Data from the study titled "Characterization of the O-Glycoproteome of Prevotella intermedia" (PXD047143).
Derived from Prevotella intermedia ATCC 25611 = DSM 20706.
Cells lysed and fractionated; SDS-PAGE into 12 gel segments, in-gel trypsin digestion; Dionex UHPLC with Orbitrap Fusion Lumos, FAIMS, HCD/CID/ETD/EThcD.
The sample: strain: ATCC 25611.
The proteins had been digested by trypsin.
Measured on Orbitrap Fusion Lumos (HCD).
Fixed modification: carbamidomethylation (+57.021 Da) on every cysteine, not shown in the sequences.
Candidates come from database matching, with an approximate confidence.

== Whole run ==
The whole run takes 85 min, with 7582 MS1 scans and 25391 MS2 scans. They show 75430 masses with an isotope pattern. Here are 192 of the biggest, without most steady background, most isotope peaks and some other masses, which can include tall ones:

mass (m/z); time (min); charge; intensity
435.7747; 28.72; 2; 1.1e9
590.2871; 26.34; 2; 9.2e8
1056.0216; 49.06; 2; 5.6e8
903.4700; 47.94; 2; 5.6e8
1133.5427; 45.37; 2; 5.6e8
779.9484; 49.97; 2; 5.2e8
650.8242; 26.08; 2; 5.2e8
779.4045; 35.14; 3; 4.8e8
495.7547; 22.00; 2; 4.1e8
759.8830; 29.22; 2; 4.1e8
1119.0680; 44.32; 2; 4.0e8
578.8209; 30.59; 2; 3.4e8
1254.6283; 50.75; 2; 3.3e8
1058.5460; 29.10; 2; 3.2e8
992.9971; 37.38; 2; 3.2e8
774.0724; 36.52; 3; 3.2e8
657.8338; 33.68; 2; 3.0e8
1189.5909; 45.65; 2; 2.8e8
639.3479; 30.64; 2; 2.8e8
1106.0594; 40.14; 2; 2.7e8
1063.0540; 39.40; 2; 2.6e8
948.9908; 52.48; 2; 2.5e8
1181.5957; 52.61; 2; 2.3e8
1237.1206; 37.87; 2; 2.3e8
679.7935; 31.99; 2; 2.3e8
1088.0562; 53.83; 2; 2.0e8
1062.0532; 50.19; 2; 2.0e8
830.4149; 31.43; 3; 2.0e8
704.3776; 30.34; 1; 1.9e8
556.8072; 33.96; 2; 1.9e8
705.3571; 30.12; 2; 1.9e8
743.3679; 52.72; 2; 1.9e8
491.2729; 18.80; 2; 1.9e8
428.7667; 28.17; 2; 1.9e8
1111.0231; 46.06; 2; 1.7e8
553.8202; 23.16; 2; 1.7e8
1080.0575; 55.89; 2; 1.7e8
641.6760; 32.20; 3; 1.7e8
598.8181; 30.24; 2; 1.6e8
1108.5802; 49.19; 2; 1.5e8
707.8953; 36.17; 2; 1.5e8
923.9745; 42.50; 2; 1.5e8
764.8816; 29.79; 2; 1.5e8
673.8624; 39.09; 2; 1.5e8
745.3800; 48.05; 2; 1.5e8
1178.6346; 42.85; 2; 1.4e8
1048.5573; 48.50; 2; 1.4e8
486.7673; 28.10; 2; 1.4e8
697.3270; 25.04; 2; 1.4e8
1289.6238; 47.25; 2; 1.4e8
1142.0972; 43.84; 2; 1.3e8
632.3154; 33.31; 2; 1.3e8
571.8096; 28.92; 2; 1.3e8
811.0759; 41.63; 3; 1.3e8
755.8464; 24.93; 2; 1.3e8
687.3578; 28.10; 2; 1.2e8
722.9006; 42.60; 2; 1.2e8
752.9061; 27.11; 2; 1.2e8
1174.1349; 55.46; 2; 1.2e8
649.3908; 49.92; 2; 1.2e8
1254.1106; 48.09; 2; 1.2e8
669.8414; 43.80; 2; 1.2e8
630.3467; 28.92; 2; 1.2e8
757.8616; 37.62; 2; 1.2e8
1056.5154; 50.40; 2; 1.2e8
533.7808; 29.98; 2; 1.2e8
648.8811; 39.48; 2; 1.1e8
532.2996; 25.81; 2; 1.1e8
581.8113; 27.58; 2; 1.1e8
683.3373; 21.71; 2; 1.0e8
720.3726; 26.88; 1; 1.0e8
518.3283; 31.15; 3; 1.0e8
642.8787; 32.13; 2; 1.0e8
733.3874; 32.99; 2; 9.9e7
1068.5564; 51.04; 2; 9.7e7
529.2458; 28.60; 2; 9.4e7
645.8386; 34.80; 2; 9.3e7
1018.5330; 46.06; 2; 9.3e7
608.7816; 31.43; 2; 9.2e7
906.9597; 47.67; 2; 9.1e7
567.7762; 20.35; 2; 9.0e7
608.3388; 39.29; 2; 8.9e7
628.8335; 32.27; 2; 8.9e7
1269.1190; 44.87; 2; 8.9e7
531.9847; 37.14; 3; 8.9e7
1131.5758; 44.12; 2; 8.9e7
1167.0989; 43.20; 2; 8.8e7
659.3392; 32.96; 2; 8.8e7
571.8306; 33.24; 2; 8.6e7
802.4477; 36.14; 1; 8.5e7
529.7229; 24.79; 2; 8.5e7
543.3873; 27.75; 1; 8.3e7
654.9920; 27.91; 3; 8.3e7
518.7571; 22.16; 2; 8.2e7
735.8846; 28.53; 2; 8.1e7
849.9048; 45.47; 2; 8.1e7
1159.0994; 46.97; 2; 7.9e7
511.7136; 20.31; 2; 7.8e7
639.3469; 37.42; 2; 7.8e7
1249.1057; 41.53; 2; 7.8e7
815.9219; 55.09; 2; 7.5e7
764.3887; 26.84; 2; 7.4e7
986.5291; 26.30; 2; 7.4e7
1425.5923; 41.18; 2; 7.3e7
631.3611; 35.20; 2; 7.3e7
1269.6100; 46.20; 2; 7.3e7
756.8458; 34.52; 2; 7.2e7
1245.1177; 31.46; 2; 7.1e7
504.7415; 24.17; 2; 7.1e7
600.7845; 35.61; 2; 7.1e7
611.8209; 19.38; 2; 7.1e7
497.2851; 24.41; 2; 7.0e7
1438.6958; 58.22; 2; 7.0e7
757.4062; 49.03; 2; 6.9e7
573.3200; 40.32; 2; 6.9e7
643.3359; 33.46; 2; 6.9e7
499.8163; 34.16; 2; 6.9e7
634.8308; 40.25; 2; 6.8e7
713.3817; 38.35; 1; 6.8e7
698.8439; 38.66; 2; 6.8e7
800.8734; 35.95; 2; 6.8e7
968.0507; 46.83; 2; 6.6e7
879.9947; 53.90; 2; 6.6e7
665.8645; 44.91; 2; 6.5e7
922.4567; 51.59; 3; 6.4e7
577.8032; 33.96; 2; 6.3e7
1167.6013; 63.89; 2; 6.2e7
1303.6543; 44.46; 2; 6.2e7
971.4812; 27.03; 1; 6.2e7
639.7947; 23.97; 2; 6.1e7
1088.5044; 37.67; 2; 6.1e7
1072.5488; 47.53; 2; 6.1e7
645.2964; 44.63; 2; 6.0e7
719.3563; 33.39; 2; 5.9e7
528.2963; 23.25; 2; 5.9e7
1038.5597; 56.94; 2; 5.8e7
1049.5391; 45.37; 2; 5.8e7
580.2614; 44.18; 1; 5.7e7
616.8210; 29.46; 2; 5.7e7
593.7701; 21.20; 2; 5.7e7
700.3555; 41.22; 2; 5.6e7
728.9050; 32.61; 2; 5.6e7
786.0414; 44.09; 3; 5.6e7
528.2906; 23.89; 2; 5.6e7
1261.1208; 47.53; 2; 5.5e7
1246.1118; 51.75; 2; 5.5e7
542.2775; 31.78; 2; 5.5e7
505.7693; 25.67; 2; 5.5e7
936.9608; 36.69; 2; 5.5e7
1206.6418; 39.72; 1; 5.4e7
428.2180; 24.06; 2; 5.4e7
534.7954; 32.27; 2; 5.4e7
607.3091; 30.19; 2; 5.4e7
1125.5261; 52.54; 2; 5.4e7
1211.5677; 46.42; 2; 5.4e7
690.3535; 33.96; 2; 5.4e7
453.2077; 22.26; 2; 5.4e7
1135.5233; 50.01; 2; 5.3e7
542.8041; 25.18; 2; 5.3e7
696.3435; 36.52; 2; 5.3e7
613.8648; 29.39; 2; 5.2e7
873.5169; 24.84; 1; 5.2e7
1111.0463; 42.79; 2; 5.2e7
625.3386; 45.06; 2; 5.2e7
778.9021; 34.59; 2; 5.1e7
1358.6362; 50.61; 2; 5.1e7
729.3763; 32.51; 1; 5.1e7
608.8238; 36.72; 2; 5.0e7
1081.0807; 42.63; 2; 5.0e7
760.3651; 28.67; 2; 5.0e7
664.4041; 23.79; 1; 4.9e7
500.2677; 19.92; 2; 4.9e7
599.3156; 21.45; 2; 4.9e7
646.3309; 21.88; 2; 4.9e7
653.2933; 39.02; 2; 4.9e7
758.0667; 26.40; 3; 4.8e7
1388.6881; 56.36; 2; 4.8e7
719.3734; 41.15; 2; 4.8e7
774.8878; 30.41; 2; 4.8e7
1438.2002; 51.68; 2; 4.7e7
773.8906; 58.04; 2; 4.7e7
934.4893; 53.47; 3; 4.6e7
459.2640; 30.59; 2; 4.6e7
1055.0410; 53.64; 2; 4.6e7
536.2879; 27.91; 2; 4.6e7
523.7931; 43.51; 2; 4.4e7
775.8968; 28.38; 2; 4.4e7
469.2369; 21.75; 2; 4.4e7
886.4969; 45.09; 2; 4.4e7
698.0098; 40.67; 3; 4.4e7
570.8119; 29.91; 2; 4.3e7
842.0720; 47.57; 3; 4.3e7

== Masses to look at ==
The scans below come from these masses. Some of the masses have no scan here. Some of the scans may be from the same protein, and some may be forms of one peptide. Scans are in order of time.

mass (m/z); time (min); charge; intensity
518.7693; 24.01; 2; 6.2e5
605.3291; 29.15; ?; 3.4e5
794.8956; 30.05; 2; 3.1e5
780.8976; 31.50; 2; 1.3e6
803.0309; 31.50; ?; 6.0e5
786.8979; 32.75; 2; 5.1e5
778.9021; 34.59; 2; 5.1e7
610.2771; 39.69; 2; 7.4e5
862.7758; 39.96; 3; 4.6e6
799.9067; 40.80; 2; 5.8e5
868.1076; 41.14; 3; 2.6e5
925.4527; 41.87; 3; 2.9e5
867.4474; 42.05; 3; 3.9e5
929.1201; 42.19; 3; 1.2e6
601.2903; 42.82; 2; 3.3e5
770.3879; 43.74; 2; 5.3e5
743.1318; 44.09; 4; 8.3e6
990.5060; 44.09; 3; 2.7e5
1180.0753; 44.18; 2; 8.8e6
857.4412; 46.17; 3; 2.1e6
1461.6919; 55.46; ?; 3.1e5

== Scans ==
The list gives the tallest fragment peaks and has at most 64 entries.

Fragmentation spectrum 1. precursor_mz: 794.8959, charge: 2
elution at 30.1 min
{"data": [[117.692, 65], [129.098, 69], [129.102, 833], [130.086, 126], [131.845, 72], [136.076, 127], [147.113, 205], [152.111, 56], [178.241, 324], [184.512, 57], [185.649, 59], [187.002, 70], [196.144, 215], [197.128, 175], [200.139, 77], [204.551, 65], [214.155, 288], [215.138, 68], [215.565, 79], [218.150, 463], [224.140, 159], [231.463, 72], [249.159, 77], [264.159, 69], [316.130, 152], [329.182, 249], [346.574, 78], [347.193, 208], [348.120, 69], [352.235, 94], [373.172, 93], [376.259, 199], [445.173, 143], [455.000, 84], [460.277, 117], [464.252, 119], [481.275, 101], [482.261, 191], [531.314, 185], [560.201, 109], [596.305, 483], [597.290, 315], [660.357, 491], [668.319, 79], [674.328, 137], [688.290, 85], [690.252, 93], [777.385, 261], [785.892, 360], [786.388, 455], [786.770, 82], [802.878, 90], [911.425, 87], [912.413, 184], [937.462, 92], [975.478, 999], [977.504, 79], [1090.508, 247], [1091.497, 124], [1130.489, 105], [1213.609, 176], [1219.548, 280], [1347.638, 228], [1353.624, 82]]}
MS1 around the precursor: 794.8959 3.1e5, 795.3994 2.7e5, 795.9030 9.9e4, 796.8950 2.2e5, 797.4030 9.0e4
Top candidate: QLKEDPW(diox)EAIEAK
Conf.: 0.90
From: Small ribosomal subunit protein bS1 (hbp, Q8VUE2)
Fragment matches:
  129.10 y1-H2O
  130.09 y1-NH3
  147.11 y1
  200.14 y2-H2O
  214.16 a2
  218.15 y2
  224.14 b2-H2O
  316.13 internal PW(diox)
  329.18 y3-H2O
  347.19 y3
  348.12 internal W(diox)E
  352.24 b3-H2O
  373.17 internal KED
  445.17 internal PW(diox)E
  460.28 y4
  481.28 b4-H2O
  482.26 b4-NH3
  531.31 y5
  560.20 internal EDPW(diox)
  596.31 b5-H2O
  597.29 b5-NH3
  660.36 y6
  674.33 y11++
  785.89 p-H2O++
  786.39 p-NH3++
  911.43 b7-H2O
  912.41 b7-NH3
  975.48 y8
  1090.51 y9
  1219.55 y10
  1347.64 y11
  1353.62 b11-H2O

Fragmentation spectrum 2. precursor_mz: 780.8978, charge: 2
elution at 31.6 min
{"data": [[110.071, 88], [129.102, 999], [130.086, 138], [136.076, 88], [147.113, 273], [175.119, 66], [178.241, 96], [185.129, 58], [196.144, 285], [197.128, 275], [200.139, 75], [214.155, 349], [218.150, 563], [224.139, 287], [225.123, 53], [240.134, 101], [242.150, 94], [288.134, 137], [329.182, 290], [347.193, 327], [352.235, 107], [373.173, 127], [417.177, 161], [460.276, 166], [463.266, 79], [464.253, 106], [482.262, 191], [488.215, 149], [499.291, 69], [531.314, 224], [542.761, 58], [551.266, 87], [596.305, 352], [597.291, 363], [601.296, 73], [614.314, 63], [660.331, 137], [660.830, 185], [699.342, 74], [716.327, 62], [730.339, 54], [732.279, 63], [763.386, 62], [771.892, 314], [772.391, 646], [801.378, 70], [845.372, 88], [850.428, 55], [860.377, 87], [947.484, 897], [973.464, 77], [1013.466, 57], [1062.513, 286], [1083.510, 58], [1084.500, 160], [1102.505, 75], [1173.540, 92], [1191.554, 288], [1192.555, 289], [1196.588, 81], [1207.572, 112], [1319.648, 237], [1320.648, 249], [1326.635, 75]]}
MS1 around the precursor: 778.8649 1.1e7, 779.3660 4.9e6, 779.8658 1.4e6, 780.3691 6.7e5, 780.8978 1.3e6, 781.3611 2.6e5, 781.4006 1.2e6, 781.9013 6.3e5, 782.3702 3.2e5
Against scan 1, this peptide measures about 28.00 Da lighter. The peaks in common include that scan's y1, y2, y3, y4 and y5. Shifted by that mass, divided by the ion's charge: scan 1's y8 to 947.48, y9 to 1062.51, y10 to 1191.55, y11 to 1319.65, y11++ to 660.33.
Top candidate: QLKEDPW(kyn)EAIEAK
Conf.: 0.85
From: Small ribosomal subunit protein bS1 (hbp, Q8VUE2)
Fragment matches:
  129.10 y1-H2O
  130.09 y1-NH3
  147.11 y1
  185.13 internal AI
  200.14 y2-H2O
  214.16 a2
  218.15 y2
  224.14 b2-H2O
  225.12 b2-NH3
  242.15 b2
  288.13 internal PW(kyn)
  329.18 y3-H2O
  347.19 y3
  352.24 b3-H2O
  373.17 internal KED
  417.18 internal PW(kyn)E
  460.28 y4
  482.26 b4-NH3
  488.22 internal PW(kyn)EA
  499.29 b4
  531.31 y5
  551.27 b9++
  596.31 b5-H2O
  597.29 b5-NH3
  601.30 internal PW(kyn)EAI
  614.31 b5
  660.33 y11++
  660.83 y11++ iso1
  730.34 internal PW(kyn)EAIE
  771.89 p-H2O++
  772.39 p-NH3++
  850.43 y7
  947.48 y8
  1013.47 b8-NH3
  1062.51 y9
  1083.51 b9-H2O
  1084.50 b9-NH3
  1173.54 y10-H2O
  1191.55 y10
  1192.56 y10 iso1
  1196.59 b10-H2O
  1319.65 y11
  1320.65 y11 iso1

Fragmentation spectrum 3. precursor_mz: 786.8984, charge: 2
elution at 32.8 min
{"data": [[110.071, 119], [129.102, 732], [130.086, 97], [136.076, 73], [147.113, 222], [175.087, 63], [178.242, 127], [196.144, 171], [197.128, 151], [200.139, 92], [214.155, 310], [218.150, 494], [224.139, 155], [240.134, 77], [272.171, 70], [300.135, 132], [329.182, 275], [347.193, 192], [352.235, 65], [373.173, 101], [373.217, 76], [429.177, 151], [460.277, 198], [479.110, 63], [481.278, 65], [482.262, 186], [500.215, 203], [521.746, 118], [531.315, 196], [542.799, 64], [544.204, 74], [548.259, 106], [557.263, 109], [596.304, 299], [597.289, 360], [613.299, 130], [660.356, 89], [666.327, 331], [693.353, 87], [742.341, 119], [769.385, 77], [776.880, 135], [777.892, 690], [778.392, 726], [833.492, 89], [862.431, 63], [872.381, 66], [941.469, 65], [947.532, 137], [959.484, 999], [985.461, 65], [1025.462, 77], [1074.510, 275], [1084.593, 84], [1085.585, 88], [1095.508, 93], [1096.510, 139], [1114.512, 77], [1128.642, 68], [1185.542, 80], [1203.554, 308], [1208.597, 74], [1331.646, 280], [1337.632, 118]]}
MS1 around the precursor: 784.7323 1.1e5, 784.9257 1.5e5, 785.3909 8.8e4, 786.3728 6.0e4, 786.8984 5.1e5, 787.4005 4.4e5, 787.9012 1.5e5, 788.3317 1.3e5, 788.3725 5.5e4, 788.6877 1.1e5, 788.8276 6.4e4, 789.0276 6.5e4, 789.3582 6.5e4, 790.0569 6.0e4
Against scan 2, this peptide measures about 12.00 Da heavier. The peaks in common include that scan's y1, y2, y3, y4 and y5. Moved by the same mass, divided by the ion's charge: that scan's b9++ to 557.26, y7 to 862.43, y8 to 959.48, y9 to 1074.51, y10 to 1203.55.
Top candidate: QLKEDPW(ox)EAIEAK
Conf.: 0.75
From: Small ribosomal subunit protein bS1 (hbp, Q8VUE2), if the peptide is right
Fragment matches:
  129.10 y1-H2O
  130.09 y1-NH3
  147.11 y1
  200.14 y2-H2O
  214.16 a2
  218.15 y2
  224.14 b2-H2O
  300.14 internal PW(ox)
  329.18 y3-H2O
  347.19 y3
  352.24 b3-H2O
  373.17 internal KED
  429.18 internal PW(ox)E
  460.28 y4
  481.28 b4-H2O
  482.26 b4-NH3
  500.22 internal PW(ox)EA
  521.75 b8++
  531.32 y5
  544.20 internal EDPW(ox)
  548.26 b9-H2O++
  557.26 b9++
  596.30 b5-H2O
  597.29 b5-NH3
  613.30 internal PW(ox)EAI
  660.36 y6
  666.33 y11++
  693.35 b6-H2O
  742.34 internal PW(ox)EAIE
  777.89 p-H2O++
  778.39 p-NH3++
  862.43 y7
  941.47 y8-H2O
  959.48 y8
  1025.46 b8-NH3
  1074.51 y9
  1095.51 b9-H2O
  1185.54 y10-H2O
  1203.55 y10
  1208.60 b10-H2O
  1331.65 y11
  1337.63 b11-H2O

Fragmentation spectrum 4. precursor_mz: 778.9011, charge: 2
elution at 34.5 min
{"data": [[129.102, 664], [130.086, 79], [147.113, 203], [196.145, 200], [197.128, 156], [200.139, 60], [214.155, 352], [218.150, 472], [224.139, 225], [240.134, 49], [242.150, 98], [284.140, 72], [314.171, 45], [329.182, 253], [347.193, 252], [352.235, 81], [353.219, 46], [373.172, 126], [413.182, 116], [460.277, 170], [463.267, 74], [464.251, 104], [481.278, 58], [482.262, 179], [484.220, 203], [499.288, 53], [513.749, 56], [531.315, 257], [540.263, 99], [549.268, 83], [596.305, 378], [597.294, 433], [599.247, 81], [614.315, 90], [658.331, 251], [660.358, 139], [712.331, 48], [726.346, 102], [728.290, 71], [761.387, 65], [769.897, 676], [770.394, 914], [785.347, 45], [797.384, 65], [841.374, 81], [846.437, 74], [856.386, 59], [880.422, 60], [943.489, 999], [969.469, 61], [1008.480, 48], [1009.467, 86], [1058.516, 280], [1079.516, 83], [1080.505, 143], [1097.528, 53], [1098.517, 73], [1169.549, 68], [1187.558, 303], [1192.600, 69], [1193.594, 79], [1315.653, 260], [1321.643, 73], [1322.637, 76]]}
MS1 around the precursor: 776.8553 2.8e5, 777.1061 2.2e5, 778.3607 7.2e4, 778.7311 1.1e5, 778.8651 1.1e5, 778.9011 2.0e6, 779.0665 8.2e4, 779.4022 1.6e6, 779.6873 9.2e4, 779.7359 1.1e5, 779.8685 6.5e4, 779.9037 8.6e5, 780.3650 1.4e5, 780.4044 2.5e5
Relative to scan 2, the neutral mass is about 3.99 Da lighter. Recurring here: scan 2's b2, b4, b5, y1, y2, y3, y4 and y5. Moved by the same mass, divided by the ion's charge: that scan's b9++ to 549.27, y7 to 846.44, y8 to 943.49, y9 to 1058.52, y10 to 1187.56.
Top candidate: QLKEDPWEAIEAK
Conf.: 0.99
From: Small ribosomal subunit protein bS1 (hbp, Q8VUE2)
Fragment matches:
  129.10 y1-H2O
  130.09 y1-NH3
  147.11 y1
  200.14 y2-H2O
  214.16 a2
  218.15 y2
  224.14 b2-H2O
  242.15 b2
  284.14 internal PW
  314.17 internal EAI
  329.18 y3-H2O
  347.19 y3
  352.24 b3-H2O
  353.22 b3-NH3
  373.17 internal KED
  413.18 internal PWE
  460.28 y4
  481.28 b4-H2O
  482.26 b4-NH3
  484.22 internal PWEA
  499.29 b4
  513.75 b8++
  531.32 y5
  540.26 b9-H2O++
  549.27 b9++
  596.31 b5-H2O
  597.29 b5-NH3
  614.32 b5
  658.33 y11++
  660.36 y6
  726.35 internal PWEAIE
  769.90 p-H2O++
  770.39 p-NH3++
  846.44 y7
  880.42 b7-NH3
  943.49 y8
  1008.48 b8-H2O
  1009.47 b8-NH3
  1058.52 y9
  1079.52 b9-H2O
  1080.51 b9-NH3
  1097.53 b9
  1169.55 y10-H2O
  1187.56 y10
  1192.60 b10-H2O
  1193.59 b10-NH3
  1315.65 y11
  1321.64 b11-H2O
  1322.64 b11-NH3

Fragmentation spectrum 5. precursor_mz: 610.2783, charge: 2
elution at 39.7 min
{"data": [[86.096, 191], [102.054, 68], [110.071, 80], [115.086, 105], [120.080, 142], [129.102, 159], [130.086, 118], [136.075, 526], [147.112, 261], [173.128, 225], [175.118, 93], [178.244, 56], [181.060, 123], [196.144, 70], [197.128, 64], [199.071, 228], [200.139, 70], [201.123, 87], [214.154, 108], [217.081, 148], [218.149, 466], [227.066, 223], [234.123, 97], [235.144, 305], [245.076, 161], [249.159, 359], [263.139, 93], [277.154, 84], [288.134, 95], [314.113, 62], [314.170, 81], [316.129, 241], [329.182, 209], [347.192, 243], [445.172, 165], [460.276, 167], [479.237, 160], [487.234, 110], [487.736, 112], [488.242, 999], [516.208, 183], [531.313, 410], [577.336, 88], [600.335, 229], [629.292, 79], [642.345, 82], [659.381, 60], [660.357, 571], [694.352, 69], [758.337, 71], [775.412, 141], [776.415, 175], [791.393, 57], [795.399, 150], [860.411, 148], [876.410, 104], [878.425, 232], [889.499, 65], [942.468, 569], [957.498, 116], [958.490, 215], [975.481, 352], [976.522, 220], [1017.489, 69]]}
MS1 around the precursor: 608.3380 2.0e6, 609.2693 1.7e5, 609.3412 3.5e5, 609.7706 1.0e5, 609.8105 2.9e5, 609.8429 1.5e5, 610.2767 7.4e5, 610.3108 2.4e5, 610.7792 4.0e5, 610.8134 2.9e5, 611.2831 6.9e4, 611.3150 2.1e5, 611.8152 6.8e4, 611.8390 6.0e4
Relative to scan 1, this peptide measures about 369.24 Da lighter. Shared peaks include that scan's y1, y2, y3, y4, y5, y6 and y8.
Top candidate: EDPW(diox)EAIEAK
Conf.: 0.90
From: Small ribosomal subunit protein bS1 (hbp, Q8VUE2)
Fragment matches:
  86.10 Imm-L/I
  102.05 a1
  129.10 y1-H2O
  130.09 y1-NH3
  147.11 y1
  200.14 y2-H2O
  201.12 y2-NH3
  217.08 a2
  218.15 y2
  227.07 b2-H2O
  245.08 b2
  288.13 internal PW(diox)-CO
  314.17 internal EAI
  316.13 internal PW(diox)
  329.18 y3-H2O
  347.19 y3
  445.17 internal PW(diox)E
  460.28 y4
  479.24 y8-H2O++
  488.24 y8++
  516.21 internal PW(diox)EA
  531.31 y5
  629.29 internal PW(diox)EAI
  642.35 y6-H2O
  660.36 y6
  758.34 internal PW(diox)EAIE
  860.41 y7-H2O
  878.43 y7
  975.48 y8

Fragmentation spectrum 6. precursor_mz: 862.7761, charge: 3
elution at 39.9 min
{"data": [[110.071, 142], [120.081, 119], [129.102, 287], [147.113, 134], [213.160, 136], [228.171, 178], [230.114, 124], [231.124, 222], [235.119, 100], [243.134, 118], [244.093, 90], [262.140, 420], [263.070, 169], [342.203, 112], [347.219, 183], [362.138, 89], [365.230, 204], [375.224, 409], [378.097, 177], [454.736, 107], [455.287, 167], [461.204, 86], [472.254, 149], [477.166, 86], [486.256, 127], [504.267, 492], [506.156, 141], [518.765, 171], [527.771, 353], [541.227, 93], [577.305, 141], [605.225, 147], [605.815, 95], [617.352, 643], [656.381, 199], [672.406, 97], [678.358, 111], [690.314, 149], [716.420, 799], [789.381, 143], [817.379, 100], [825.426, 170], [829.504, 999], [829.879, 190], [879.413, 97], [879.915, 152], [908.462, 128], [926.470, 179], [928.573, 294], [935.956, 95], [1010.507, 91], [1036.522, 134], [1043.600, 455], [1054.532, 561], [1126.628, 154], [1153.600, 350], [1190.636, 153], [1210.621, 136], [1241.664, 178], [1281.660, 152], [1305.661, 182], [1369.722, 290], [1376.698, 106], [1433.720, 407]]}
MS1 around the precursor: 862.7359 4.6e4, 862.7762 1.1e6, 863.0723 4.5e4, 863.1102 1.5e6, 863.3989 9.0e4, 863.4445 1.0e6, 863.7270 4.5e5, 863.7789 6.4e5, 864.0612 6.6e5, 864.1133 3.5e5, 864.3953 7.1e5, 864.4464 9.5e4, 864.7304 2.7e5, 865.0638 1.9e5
Top candidate: VKHPSEFTQVGADM(ox)DVIVLEIDK
Conf.: 0.99
From: Small ribosomal subunit protein bS1 (hbp, Q8VUE2)
Fragment matches:
  110.07 Imm-H
  120.08 Imm-F
  129.10 y1-H2O
  147.11 y1
  213.16 internal VI
  228.17 b2
  230.11 internal TQ
  235.12 internal HP
  243.13 internal LE
  244.09 internal GAD
  262.14 y2
  263.07 internal DM(ox)
  342.20 internal VLE
  347.22 b3-H2O
  362.14 internal M(ox)DV
  365.23 b3
  375.22 y3
  378.10 internal DM(ox)D
  454.74 b8-H2O++
  455.29 internal IVLE
  461.20 internal PSEF
  477.17 internal DM(ox)DV
  486.26 y4-H2O
  504.27 y4
  518.77 b9-H2O++
  527.77 b9++
  577.31 b10++
  605.82 b11++
  617.35 y5
  678.36 b6
  690.31 internal PSEFTQ
  716.42 y6
  825.43 b7
  829.50 y7
  829.88 b15++
  879.41 b16++
  879.92 b16++ iso1
  908.46 b8-H2O
  926.47 b8
  928.57 y8
  935.96 b17++
  1010.51 y18-H2O++
  1036.52 b9-H2O
  1043.60 y9
  1054.53 b9
  1153.60 b10
  1190.64 y10
  1210.62 b11
  1241.66 y11-CH4SO
  1281.66 b12
  1305.66 y11
  1369.72 y13-CH4SO
  1376.70 y12
  1433.72 y13

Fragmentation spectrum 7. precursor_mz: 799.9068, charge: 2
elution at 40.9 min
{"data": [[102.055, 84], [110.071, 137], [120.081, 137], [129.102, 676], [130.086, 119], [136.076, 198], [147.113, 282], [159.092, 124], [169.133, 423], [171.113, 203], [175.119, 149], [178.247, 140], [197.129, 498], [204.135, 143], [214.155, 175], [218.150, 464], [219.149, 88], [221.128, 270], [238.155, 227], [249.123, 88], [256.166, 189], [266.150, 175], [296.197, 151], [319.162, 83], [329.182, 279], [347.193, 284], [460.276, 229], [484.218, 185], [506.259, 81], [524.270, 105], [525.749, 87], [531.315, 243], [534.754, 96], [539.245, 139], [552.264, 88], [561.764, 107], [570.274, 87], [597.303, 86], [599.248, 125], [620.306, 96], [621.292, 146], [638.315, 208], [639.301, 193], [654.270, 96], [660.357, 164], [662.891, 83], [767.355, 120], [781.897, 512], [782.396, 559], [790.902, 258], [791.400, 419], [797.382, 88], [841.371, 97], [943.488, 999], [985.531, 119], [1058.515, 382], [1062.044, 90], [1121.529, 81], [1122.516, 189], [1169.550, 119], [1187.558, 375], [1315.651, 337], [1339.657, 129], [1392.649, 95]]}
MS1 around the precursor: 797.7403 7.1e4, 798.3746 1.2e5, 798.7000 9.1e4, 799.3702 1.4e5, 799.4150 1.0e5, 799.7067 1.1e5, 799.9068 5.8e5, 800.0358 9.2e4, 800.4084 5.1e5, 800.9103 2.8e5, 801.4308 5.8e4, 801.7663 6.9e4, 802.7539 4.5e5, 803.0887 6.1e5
Top candidate: not identified

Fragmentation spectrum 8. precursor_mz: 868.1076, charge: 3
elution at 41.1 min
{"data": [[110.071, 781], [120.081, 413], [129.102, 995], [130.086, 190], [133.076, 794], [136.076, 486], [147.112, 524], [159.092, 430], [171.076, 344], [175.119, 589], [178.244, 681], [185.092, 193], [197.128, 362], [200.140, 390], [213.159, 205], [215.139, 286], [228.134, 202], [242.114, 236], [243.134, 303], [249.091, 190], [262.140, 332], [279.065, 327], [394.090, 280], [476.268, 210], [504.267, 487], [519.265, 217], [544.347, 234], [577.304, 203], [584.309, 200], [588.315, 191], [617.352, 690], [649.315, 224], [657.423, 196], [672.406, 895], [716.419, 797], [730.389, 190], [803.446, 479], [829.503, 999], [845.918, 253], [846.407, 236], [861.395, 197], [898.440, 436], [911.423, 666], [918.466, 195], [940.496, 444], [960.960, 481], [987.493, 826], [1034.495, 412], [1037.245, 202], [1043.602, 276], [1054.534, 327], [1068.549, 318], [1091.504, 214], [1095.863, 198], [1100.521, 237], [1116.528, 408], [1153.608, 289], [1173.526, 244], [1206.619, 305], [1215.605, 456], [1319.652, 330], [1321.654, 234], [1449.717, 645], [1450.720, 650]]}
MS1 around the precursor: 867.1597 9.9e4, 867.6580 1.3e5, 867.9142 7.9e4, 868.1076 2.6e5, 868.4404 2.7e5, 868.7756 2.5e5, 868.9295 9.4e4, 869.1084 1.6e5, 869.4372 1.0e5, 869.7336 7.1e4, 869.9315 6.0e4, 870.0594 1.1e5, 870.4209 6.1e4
Relative to scan 6, this peptide measures about 15.99 Da heavier. The peaks in common include scan 6's b10++, y1, y2, y4, y5, y6, y7 and y9. Moved by the same mass: scan 6's y10 to 1206.62, y11 to 1321.65, y13 to 1449.72.
Top candidate: VKHPSEFTQVGADM(diox)DVIVLEIDK
Conf.: 0.90
From: Small ribosomal subunit protein bS1 (hbp, Q8VUE2)
Fragment matches:
  110.07 Imm-H
  120.08 Imm-F
  129.10 y1-H2O
  130.09 y1-NH3
  147.11 y1
  228.13 internal VGA
  262.14 y2
  394.09 internal DM(diox)D
  504.27 y4
  577.30 b10++
  617.35 y5
  716.42 y6
  829.50 y7
  1043.60 y9
  1054.53 b9
  1153.61 b10
  1206.62 y10
  1321.65 y11
  1449.72 y13
  1450.72 y13 iso1

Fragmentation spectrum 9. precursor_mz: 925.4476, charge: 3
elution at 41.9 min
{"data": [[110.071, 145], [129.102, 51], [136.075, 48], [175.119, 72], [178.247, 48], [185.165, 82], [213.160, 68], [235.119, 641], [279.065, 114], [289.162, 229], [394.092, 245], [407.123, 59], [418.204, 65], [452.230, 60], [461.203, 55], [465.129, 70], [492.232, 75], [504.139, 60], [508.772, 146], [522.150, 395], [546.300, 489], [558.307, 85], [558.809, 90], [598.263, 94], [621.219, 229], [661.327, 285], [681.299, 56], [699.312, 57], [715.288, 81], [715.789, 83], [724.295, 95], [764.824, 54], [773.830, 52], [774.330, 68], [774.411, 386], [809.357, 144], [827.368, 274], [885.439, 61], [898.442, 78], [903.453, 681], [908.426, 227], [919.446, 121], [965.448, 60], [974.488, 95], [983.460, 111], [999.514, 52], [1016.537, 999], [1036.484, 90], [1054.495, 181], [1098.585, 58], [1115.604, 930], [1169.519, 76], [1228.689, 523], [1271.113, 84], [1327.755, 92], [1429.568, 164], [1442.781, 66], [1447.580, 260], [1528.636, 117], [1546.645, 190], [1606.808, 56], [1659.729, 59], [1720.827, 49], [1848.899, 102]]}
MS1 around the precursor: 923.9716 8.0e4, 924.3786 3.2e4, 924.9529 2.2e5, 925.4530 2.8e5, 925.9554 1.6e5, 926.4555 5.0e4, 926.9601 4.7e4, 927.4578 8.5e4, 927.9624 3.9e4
Top candidate: HPSEFTQVGADM(diox)DVIVLEIDKENR
Conf.: 0.90
From: Small ribosomal subunit protein bS1 (hbp, Q8VUE2)
Fragment matches:
  110.07 Imm-H
  175.12 y1
  185.17 internal VI-CO
  213.16 internal VI
  235.12 b2
  279.07 internal DM(diox)
  289.16 y2
  394.09 internal DM(diox)D
  407.12 internal GADM(diox)
  418.20 y3
  452.23 y7++
  461.20 internal PSEF
  465.13 internal ADM(diox)D
  492.23 b9++
  508.77 y8++
  546.30 y4
  558.31 y9++
  558.81 y9++ iso1
  598.26 b5
  661.33 y5
  681.30 b6-H2O
  699.31 b6
  715.29 b13-H2O++
  715.79 b13-H2O++ iso1
  724.30 b13++
  764.82 b14-H2O++
  773.83 b14++
  774.33 b14++ iso1
  774.41 y6
  809.36 b7-H2O
  827.37 b7
  885.44 y7-H2O
  903.45 y7
  908.43 b8-H2O
  919.45 p-H2O+++
  965.45 b9-H2O
  974.49 y17++
  983.46 b9
  999.51 y8-NH3
  1016.54 y8
  1036.48 b10-H2O
  1054.50 b10
  1098.59 y9-NH3
  1115.60 y9
  1169.52 b11
  1228.69 y10
  1327.76 y11
  1429.57 b13-H2O
  1442.78 y12
  1447.58 b13
  1528.64 b14-H2O
  1546.65 b14
  1659.73 b15
  1720.83 y14
  1848.90 y16

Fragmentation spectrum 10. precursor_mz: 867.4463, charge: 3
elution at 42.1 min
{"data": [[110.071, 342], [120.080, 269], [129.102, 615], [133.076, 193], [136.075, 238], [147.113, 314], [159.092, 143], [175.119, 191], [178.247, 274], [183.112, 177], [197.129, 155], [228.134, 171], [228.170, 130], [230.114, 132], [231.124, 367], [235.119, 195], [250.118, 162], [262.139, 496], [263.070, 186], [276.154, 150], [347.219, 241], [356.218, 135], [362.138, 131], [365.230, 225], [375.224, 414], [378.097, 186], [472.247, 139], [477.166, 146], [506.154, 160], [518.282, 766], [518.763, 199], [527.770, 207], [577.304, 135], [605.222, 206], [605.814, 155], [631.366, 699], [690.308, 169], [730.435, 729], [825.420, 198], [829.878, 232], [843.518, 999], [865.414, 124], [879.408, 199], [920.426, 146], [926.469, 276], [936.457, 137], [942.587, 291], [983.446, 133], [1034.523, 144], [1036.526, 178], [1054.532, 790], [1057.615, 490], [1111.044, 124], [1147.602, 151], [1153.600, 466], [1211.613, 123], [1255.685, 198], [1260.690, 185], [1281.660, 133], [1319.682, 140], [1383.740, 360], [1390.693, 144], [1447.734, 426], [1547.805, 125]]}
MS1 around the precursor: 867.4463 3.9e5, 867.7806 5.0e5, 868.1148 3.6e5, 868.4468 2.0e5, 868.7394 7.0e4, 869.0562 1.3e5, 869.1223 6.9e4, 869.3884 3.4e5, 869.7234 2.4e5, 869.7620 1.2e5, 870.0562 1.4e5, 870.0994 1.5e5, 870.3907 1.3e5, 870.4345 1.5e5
Against scan 6, this peptide measures about 14.01 Da heavier. The peaks in common include scan 6's b10++, b11++, b12, b15++, b16++, y1, y2 and y3. Shifted by that mass: scan 6's y4 to 518.28, y5 to 631.37, y6 to 730.44, y7 to 843.52, y8 to 942.59.
Top candidate: VKHPSEFTQVGADM(ox)DVIVLE(me)IDK
Conf.: 0.90
From: Small ribosomal subunit protein bS1 (hbp, Q8VUE2)
Fragment matches:
  110.07 Imm-H
  120.08 Imm-F
  129.10 y1-H2O
  147.11 y1
  228.13 internal QV
  228.17 b2
  230.11 internal TQ
  235.12 internal HP
  262.14 y2
  263.07 internal DM(ox)
  347.22 b3-H2O
  356.22 internal VLE(me)
  362.14 internal M(ox)DV
  365.23 b3
  375.22 y3
  378.10 internal DM(ox)D
  477.17 internal DM(ox)DV
  518.28 y4
  518.76 b9-H2O++
  527.77 b9++
  577.30 b10++
  605.81 b11++
  631.37 y5
  690.31 internal PSEFTQ
  730.44 y6
  825.42 b7
  829.88 b15++
  843.52 y7
  879.41 b16++
  926.47 b8
  942.59 y8
  1036.53 b9-H2O
  1054.53 b9
  1057.62 y9
  1153.60 b10
  1255.69 y11-CH4SO
  1281.66 b12
  1319.68 y11
  1383.74 y13-CH4SO
  1447.73 y13

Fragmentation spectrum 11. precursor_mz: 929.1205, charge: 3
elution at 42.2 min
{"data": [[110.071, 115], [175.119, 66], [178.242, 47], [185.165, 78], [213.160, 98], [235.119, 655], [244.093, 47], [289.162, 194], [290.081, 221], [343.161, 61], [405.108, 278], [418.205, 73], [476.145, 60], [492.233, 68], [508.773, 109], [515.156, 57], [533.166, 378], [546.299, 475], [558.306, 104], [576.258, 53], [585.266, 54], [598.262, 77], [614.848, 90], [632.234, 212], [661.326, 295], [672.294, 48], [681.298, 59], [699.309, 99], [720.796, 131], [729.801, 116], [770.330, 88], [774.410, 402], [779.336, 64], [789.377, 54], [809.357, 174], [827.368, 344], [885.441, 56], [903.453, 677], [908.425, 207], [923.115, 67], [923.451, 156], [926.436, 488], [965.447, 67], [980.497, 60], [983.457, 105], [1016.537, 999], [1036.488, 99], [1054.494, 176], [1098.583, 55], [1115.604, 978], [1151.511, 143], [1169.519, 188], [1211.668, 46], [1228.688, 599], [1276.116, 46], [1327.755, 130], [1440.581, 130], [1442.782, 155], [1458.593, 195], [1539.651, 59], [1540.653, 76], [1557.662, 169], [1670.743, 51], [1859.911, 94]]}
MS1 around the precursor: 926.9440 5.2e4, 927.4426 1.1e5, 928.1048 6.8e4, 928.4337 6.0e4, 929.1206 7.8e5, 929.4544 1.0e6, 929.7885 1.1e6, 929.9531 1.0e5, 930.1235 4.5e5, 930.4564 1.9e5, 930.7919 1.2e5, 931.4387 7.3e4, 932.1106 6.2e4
Top candidate: not identified

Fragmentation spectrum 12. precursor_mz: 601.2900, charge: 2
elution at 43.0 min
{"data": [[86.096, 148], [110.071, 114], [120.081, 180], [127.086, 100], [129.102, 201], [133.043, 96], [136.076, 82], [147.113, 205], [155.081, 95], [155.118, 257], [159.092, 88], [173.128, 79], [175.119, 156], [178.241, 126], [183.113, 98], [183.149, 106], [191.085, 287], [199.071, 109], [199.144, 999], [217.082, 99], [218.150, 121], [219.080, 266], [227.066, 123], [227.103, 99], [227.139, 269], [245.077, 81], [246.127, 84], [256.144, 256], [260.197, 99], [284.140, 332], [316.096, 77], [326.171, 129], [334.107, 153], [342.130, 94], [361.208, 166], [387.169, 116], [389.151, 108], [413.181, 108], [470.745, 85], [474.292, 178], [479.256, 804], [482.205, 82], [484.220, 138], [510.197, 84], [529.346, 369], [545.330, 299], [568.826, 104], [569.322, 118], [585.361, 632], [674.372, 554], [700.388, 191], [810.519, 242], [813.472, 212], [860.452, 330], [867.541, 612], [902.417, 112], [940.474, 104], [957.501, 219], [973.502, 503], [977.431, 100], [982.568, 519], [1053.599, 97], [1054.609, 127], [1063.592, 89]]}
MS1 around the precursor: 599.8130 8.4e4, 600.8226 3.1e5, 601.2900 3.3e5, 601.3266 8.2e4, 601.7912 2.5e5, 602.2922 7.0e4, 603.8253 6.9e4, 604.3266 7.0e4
Relative to scan 5, this peptide measures about 17.98 Da lighter. The peaks in common include that scan's b2, y1 and y2. Shifted by that mass, divided by the ion's charge: that scan's y7 to 860.45, y8 to 957.50, y8++ to 479.26.
Top candidate: EDPWEAIE(me)AK
Conf.: 0.90
From: Small ribosomal subunit protein bS1 (hbp, Q8VUE2)
Fragment matches:
  86.10 Imm-L/I
  129.10 y1-H2O
  147.11 y1
  159.09 Imm-W
  217.08 a2
  218.15 y2
  227.07 b2-H2O
  245.08 b2
  342.13 b3
  361.21 y3
  387.17 internal WEA
  413.18 internal PWE
  470.75 y8-NH3++
  474.29 y4
  479.26 y8++
  484.22 internal PWEA
  510.20 b4-H2O
  545.33 y5
  674.37 y6
  860.45 y7
  940.47 y8-NH3
  957.50 y8

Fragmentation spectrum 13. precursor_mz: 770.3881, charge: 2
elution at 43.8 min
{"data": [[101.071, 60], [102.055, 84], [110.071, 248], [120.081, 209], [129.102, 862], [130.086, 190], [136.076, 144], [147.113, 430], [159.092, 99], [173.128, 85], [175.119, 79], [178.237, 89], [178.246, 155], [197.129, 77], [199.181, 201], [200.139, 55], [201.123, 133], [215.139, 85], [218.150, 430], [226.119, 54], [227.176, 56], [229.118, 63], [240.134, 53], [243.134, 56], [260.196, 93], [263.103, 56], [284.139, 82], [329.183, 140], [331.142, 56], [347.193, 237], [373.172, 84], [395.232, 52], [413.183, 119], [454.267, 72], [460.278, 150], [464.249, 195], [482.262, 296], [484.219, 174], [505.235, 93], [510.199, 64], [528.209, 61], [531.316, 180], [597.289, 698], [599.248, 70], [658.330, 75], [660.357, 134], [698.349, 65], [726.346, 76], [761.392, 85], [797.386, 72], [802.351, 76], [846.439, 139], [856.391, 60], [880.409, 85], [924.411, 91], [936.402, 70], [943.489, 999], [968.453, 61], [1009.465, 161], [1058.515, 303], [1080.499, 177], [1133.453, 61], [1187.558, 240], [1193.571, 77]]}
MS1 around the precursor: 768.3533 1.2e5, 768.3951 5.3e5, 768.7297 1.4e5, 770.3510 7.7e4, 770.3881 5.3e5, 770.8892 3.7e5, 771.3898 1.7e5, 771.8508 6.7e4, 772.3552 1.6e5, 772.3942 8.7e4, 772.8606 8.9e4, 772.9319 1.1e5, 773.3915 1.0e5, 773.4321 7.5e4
Relative to scan 4, the neutral mass is about 17.03 Da lighter. Shared peaks include that scan's y4, y5, y6, y7, y8, y9, y10 and y11++. Shifted by that mass, divided by the ion's charge: that scan's b4 to 482.26, b5 to 597.29, b8++ to 505.24, b9 to 1080.50.
Top candidate: (pyro)-QLKEDPWEAIEAK
Conf.: 0.99
From: Small ribosomal subunit protein bS1 (hbp, Q8VUE2)
Fragment matches:
  101.07 Imm-Q
  102.06 Imm-E
  129.10 y1-H2O
  130.09 y1-NH3
  147.11 y1
  159.09 Imm-W
  197.13 a2
  200.14 y2-H2O
  201.12 y2-NH3
  215.14 internal IE-CO
  218.15 y2
  243.13 internal IE
  284.14 internal PW
  329.18 y3-H2O
  347.19 y3
  373.17 internal KED
  413.18 internal PWE
  454.27 a4
  460.28 y4
  464.25 b4-H2O
  482.26 b4
  484.22 internal PWEA
  505.24 b8++
  528.21 internal EDPW
  531.32 y5
  597.29 b5
  658.33 y11++
  660.36 y6
  726.35 internal PWEAIE
  846.44 y7
  943.49 y8
  1009.47 b8
  1058.52 y9
  1080.50 b9
  1187.56 y10

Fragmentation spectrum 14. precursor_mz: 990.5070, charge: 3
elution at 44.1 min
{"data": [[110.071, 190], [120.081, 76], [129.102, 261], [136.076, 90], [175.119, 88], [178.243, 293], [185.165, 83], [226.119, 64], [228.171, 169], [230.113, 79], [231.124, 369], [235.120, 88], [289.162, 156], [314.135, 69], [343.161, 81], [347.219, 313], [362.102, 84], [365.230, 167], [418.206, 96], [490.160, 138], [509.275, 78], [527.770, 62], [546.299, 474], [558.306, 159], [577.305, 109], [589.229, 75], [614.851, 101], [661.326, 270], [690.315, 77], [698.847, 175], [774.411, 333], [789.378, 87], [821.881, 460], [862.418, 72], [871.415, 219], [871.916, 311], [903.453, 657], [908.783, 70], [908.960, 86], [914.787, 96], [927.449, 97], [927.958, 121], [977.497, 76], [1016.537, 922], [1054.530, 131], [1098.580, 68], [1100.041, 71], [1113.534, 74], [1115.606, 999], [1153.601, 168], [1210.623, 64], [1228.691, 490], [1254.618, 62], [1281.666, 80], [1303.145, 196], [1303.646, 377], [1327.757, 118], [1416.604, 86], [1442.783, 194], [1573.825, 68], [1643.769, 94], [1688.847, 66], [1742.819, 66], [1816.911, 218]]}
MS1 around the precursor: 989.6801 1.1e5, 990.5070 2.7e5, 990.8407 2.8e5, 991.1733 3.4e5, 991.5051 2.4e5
Compared with scan 9, this peptide measures about 195.18 Da heavier. Shared peaks include scan 9's y6, y7, y8, y9, y9++, y10, y11 and y12. Moved by the same mass, divided by the ion's charge: scan 9's b13++ to 821.88 (b15++ here), b14++ to 871.42 (b16++ here).
Top candidate: VKHPSEFTQVGADMDVIVLEIDKENR
Conf.: 0.99
From: Small ribosomal subunit protein bS1 (hbp, Q8VUE2)
Fragment matches:
  110.07 Imm-H
  120.08 Imm-F
  175.12 y1
  228.17 b2
  230.11 internal TQ
  235.12 internal HP
  289.16 y2
  314.14 internal PSE
  343.16 internal VGAD
  347.22 b3-H2O
  362.10 internal DMD
  365.23 b3
  418.21 y3
  527.77 b9++
  546.30 y4
  558.31 y9++
  577.31 b10++
  614.85 y10++
  661.33 y5
  698.85 b13++
  774.41 y6
  821.88 b15++
  862.42 b16-H2O++
  871.42 b16++
  871.92 b16++ iso1
  903.45 y7
  908.96 y16++
  914.79 y24+++
  927.96 b17++
  977.50 b18++
  1016.54 y8
  1054.53 b9
  1098.58 y9-NH3
  1115.61 y9
  1153.60 b10
  1210.62 b11
  1228.69 y10
  1254.62 y22++
  1281.67 b12
  1303.15 y23++
  1303.65 y23++ iso1
  1327.76 y11
  1442.78 y12
  1573.83 y13
  1688.85 y14
  1816.91 y16

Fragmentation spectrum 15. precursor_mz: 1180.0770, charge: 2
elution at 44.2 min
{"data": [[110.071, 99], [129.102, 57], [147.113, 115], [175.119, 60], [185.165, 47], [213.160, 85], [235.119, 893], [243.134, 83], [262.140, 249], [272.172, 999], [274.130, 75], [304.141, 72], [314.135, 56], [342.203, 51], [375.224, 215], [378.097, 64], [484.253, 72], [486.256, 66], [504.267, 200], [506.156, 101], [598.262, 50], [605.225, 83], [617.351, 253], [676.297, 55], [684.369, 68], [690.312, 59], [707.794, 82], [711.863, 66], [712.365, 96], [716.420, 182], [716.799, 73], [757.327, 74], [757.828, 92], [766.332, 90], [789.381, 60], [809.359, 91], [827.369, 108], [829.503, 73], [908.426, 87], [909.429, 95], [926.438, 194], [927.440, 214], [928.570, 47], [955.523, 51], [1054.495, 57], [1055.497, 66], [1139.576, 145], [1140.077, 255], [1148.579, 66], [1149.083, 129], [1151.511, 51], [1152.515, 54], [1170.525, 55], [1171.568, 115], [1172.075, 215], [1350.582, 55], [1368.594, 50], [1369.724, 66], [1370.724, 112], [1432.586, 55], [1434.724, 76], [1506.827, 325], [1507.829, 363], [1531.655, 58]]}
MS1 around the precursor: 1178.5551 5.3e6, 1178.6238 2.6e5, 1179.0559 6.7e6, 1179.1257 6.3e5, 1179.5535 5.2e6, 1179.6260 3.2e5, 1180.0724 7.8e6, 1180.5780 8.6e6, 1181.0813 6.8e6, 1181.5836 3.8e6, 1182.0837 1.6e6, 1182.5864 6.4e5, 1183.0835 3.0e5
Relative to scan 6, the neutral mass is about 227.17 Da lighter. Recurring here: scan 6's y1, y2, y3, y4, y5, y6, y7 and y8. Shifted by that mass: scan 6's b7 to 598.26 (b5 here), b9 to 827.37 (b7 here), b10 to 926.44 (b8 here), b12 to 1054.50 (b10 here).
Top candidate: HPSEFTQVGADM(ox)DVIVLEIDK
Conf.: 0.99
From: Small ribosomal subunit protein bS1 (hbp, Q8VUE2)
Fragment matches:
  110.07 Imm-H
  129.10 y1-H2O
  147.11 y1
  185.17 internal VI-CO
  213.16 internal VI
  235.12 b2
  243.13 internal LE
  262.14 y2
  304.14 b3-H2O
  314.14 internal PSE
  342.20 internal VLE
  375.22 y3
  378.10 internal DM(ox)D
  486.26 y4-H2O
  504.27 y4
  598.26 b5
  617.35 y5
  690.31 internal PSEFTQ
  716.42 y6
  809.36 b7-H2O
  827.37 b7
  829.50 y7
  908.43 b8-H2O
  909.43 b8-H2O iso1
  926.44 b8
  927.44 b8 iso1
  928.57 y8
  1054.50 b10
  1055.50 b10 iso1
  1151.51 b11-H2O
  1152.52 b11-H2O iso1
  1171.57 p-NH3++
  1172.08 p-NH3++ iso1
  1369.72 y13-CH4SO

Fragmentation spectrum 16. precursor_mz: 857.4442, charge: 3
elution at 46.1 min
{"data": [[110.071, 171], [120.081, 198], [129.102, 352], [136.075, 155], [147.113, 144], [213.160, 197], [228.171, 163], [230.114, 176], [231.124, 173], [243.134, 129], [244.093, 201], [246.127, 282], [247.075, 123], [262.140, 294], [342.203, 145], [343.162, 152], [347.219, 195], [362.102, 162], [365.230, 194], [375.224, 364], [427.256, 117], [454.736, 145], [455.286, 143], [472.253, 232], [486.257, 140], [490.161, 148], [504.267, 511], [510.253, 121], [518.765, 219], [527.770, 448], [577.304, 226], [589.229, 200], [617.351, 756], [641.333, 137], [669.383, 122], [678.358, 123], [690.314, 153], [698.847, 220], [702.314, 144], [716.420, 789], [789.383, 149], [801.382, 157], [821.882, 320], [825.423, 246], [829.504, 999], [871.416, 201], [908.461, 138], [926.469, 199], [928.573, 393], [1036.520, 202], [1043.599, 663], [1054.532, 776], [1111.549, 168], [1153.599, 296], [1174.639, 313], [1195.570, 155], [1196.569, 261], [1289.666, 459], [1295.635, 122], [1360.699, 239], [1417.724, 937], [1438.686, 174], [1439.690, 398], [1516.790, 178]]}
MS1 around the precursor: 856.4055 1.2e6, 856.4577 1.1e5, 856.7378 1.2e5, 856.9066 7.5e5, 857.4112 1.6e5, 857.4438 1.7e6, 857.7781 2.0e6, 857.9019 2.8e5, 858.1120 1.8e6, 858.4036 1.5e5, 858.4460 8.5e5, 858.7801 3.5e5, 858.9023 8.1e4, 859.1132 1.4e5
Relative to scan 6, this peptide measures about 16.00 Da lighter. Shared peaks include that scan's y2, y3, y4, y5, y6, y7, y8 and y9. Moved by the same mass, divided by the ion's charge: scan 6's b15++ to 821.88, b16++ to 871.42, y10 to 1174.64, y11 to 1289.67, y12 to 1360.70.
Top candidate: VKHPSEFTQVGADMDVIVLEIDK
Conf.: 0.99
From: Small ribosomal subunit protein bS1 (hbp, Q8VUE2)
Fragment matches:
  110.07 Imm-H
  120.08 Imm-F
  129.10 y1-H2O
  147.11 y1
  213.16 internal VI
  228.17 b2
  230.11 internal TQ
  243.13 internal LE
  244.09 internal GAD
  247.08 internal DM
  262.14 y2
  342.20 internal VLE
  343.16 internal VGAD
  347.22 b3-H2O
  362.10 internal DMD
  365.23 b3
  375.22 y3
  427.26 internal DVIV
  454.74 b8-H2O++
  455.29 internal IVLE
  486.26 y4-H2O
  504.27 y4
  518.77 b9-H2O++
  527.77 b9++
  577.30 b10++
  617.35 y5
  641.33 b12++
  678.36 b6
  690.31 internal PSEFTQ
  698.85 b13++
  716.42 y6
  821.88 b15++
  825.42 b7
  829.50 y7
  871.42 b16++
  908.46 b8-H2O
  926.47 b8
  928.57 y8
  1036.52 b9-H2O
  1043.60 y9
  1054.53 b9
  1153.60 b10
  1174.64 y10
  1289.67 y11
  1360.70 y12
  1417.72 y13
  1516.79 y14

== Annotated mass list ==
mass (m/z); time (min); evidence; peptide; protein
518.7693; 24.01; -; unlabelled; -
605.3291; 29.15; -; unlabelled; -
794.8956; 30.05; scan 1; QLKEDPW(diox)EAIEAK; hbp
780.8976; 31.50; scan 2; QLKEDPW(kyn)EAIEAK; hbp
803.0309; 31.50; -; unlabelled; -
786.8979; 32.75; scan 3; QLKEDPW(ox)EAIEAK (uncertain); hbp, if the peptide is right
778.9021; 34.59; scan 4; QLKEDPWEAIEAK; hbp
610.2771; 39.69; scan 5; EDPW(diox)EAIEAK; hbp
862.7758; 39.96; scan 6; VKHPSEFTQVGADM(ox)DVIVLEIDK; hbp
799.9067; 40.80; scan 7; unlabelled; -
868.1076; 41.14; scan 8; VKHPSEFTQVGADM(diox)DVIVLEIDK; hbp
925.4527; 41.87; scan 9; HPSEFTQVGADM(diox)DVIVLEIDKENR; hbp
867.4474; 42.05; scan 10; VKHPSEFTQVGADM(ox)DVIVLE(me)IDK; hbp
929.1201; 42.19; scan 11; unlabelled; -
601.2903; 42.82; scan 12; EDPWEAIE(me)AK; hbp
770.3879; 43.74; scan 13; (pyro)-QLKEDPWEAIEAK; hbp
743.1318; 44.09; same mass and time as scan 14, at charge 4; VKHPSEFTQVGADMDVIVLEIDKENR; hbp
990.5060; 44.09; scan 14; VKHPSEFTQVGADMDVIVLEIDKENR; hbp
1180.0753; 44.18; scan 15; HPSEFTQVGADM(ox)DVIVLEIDK; hbp
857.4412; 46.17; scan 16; VKHPSEFTQVGADMDVIVLEIDK; hbp
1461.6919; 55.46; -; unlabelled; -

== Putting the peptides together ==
- Scans 1, 2, 4, 5, 6, 8, 9, 10, 12, 13, 14, 15 and 16: 6 peptides of Small ribosomal subunit protein bS1 (hbp, Q8VUE2). These scans cover residues 369-381 and 423-448 of its 591 residues. Scan 3 may belong here too.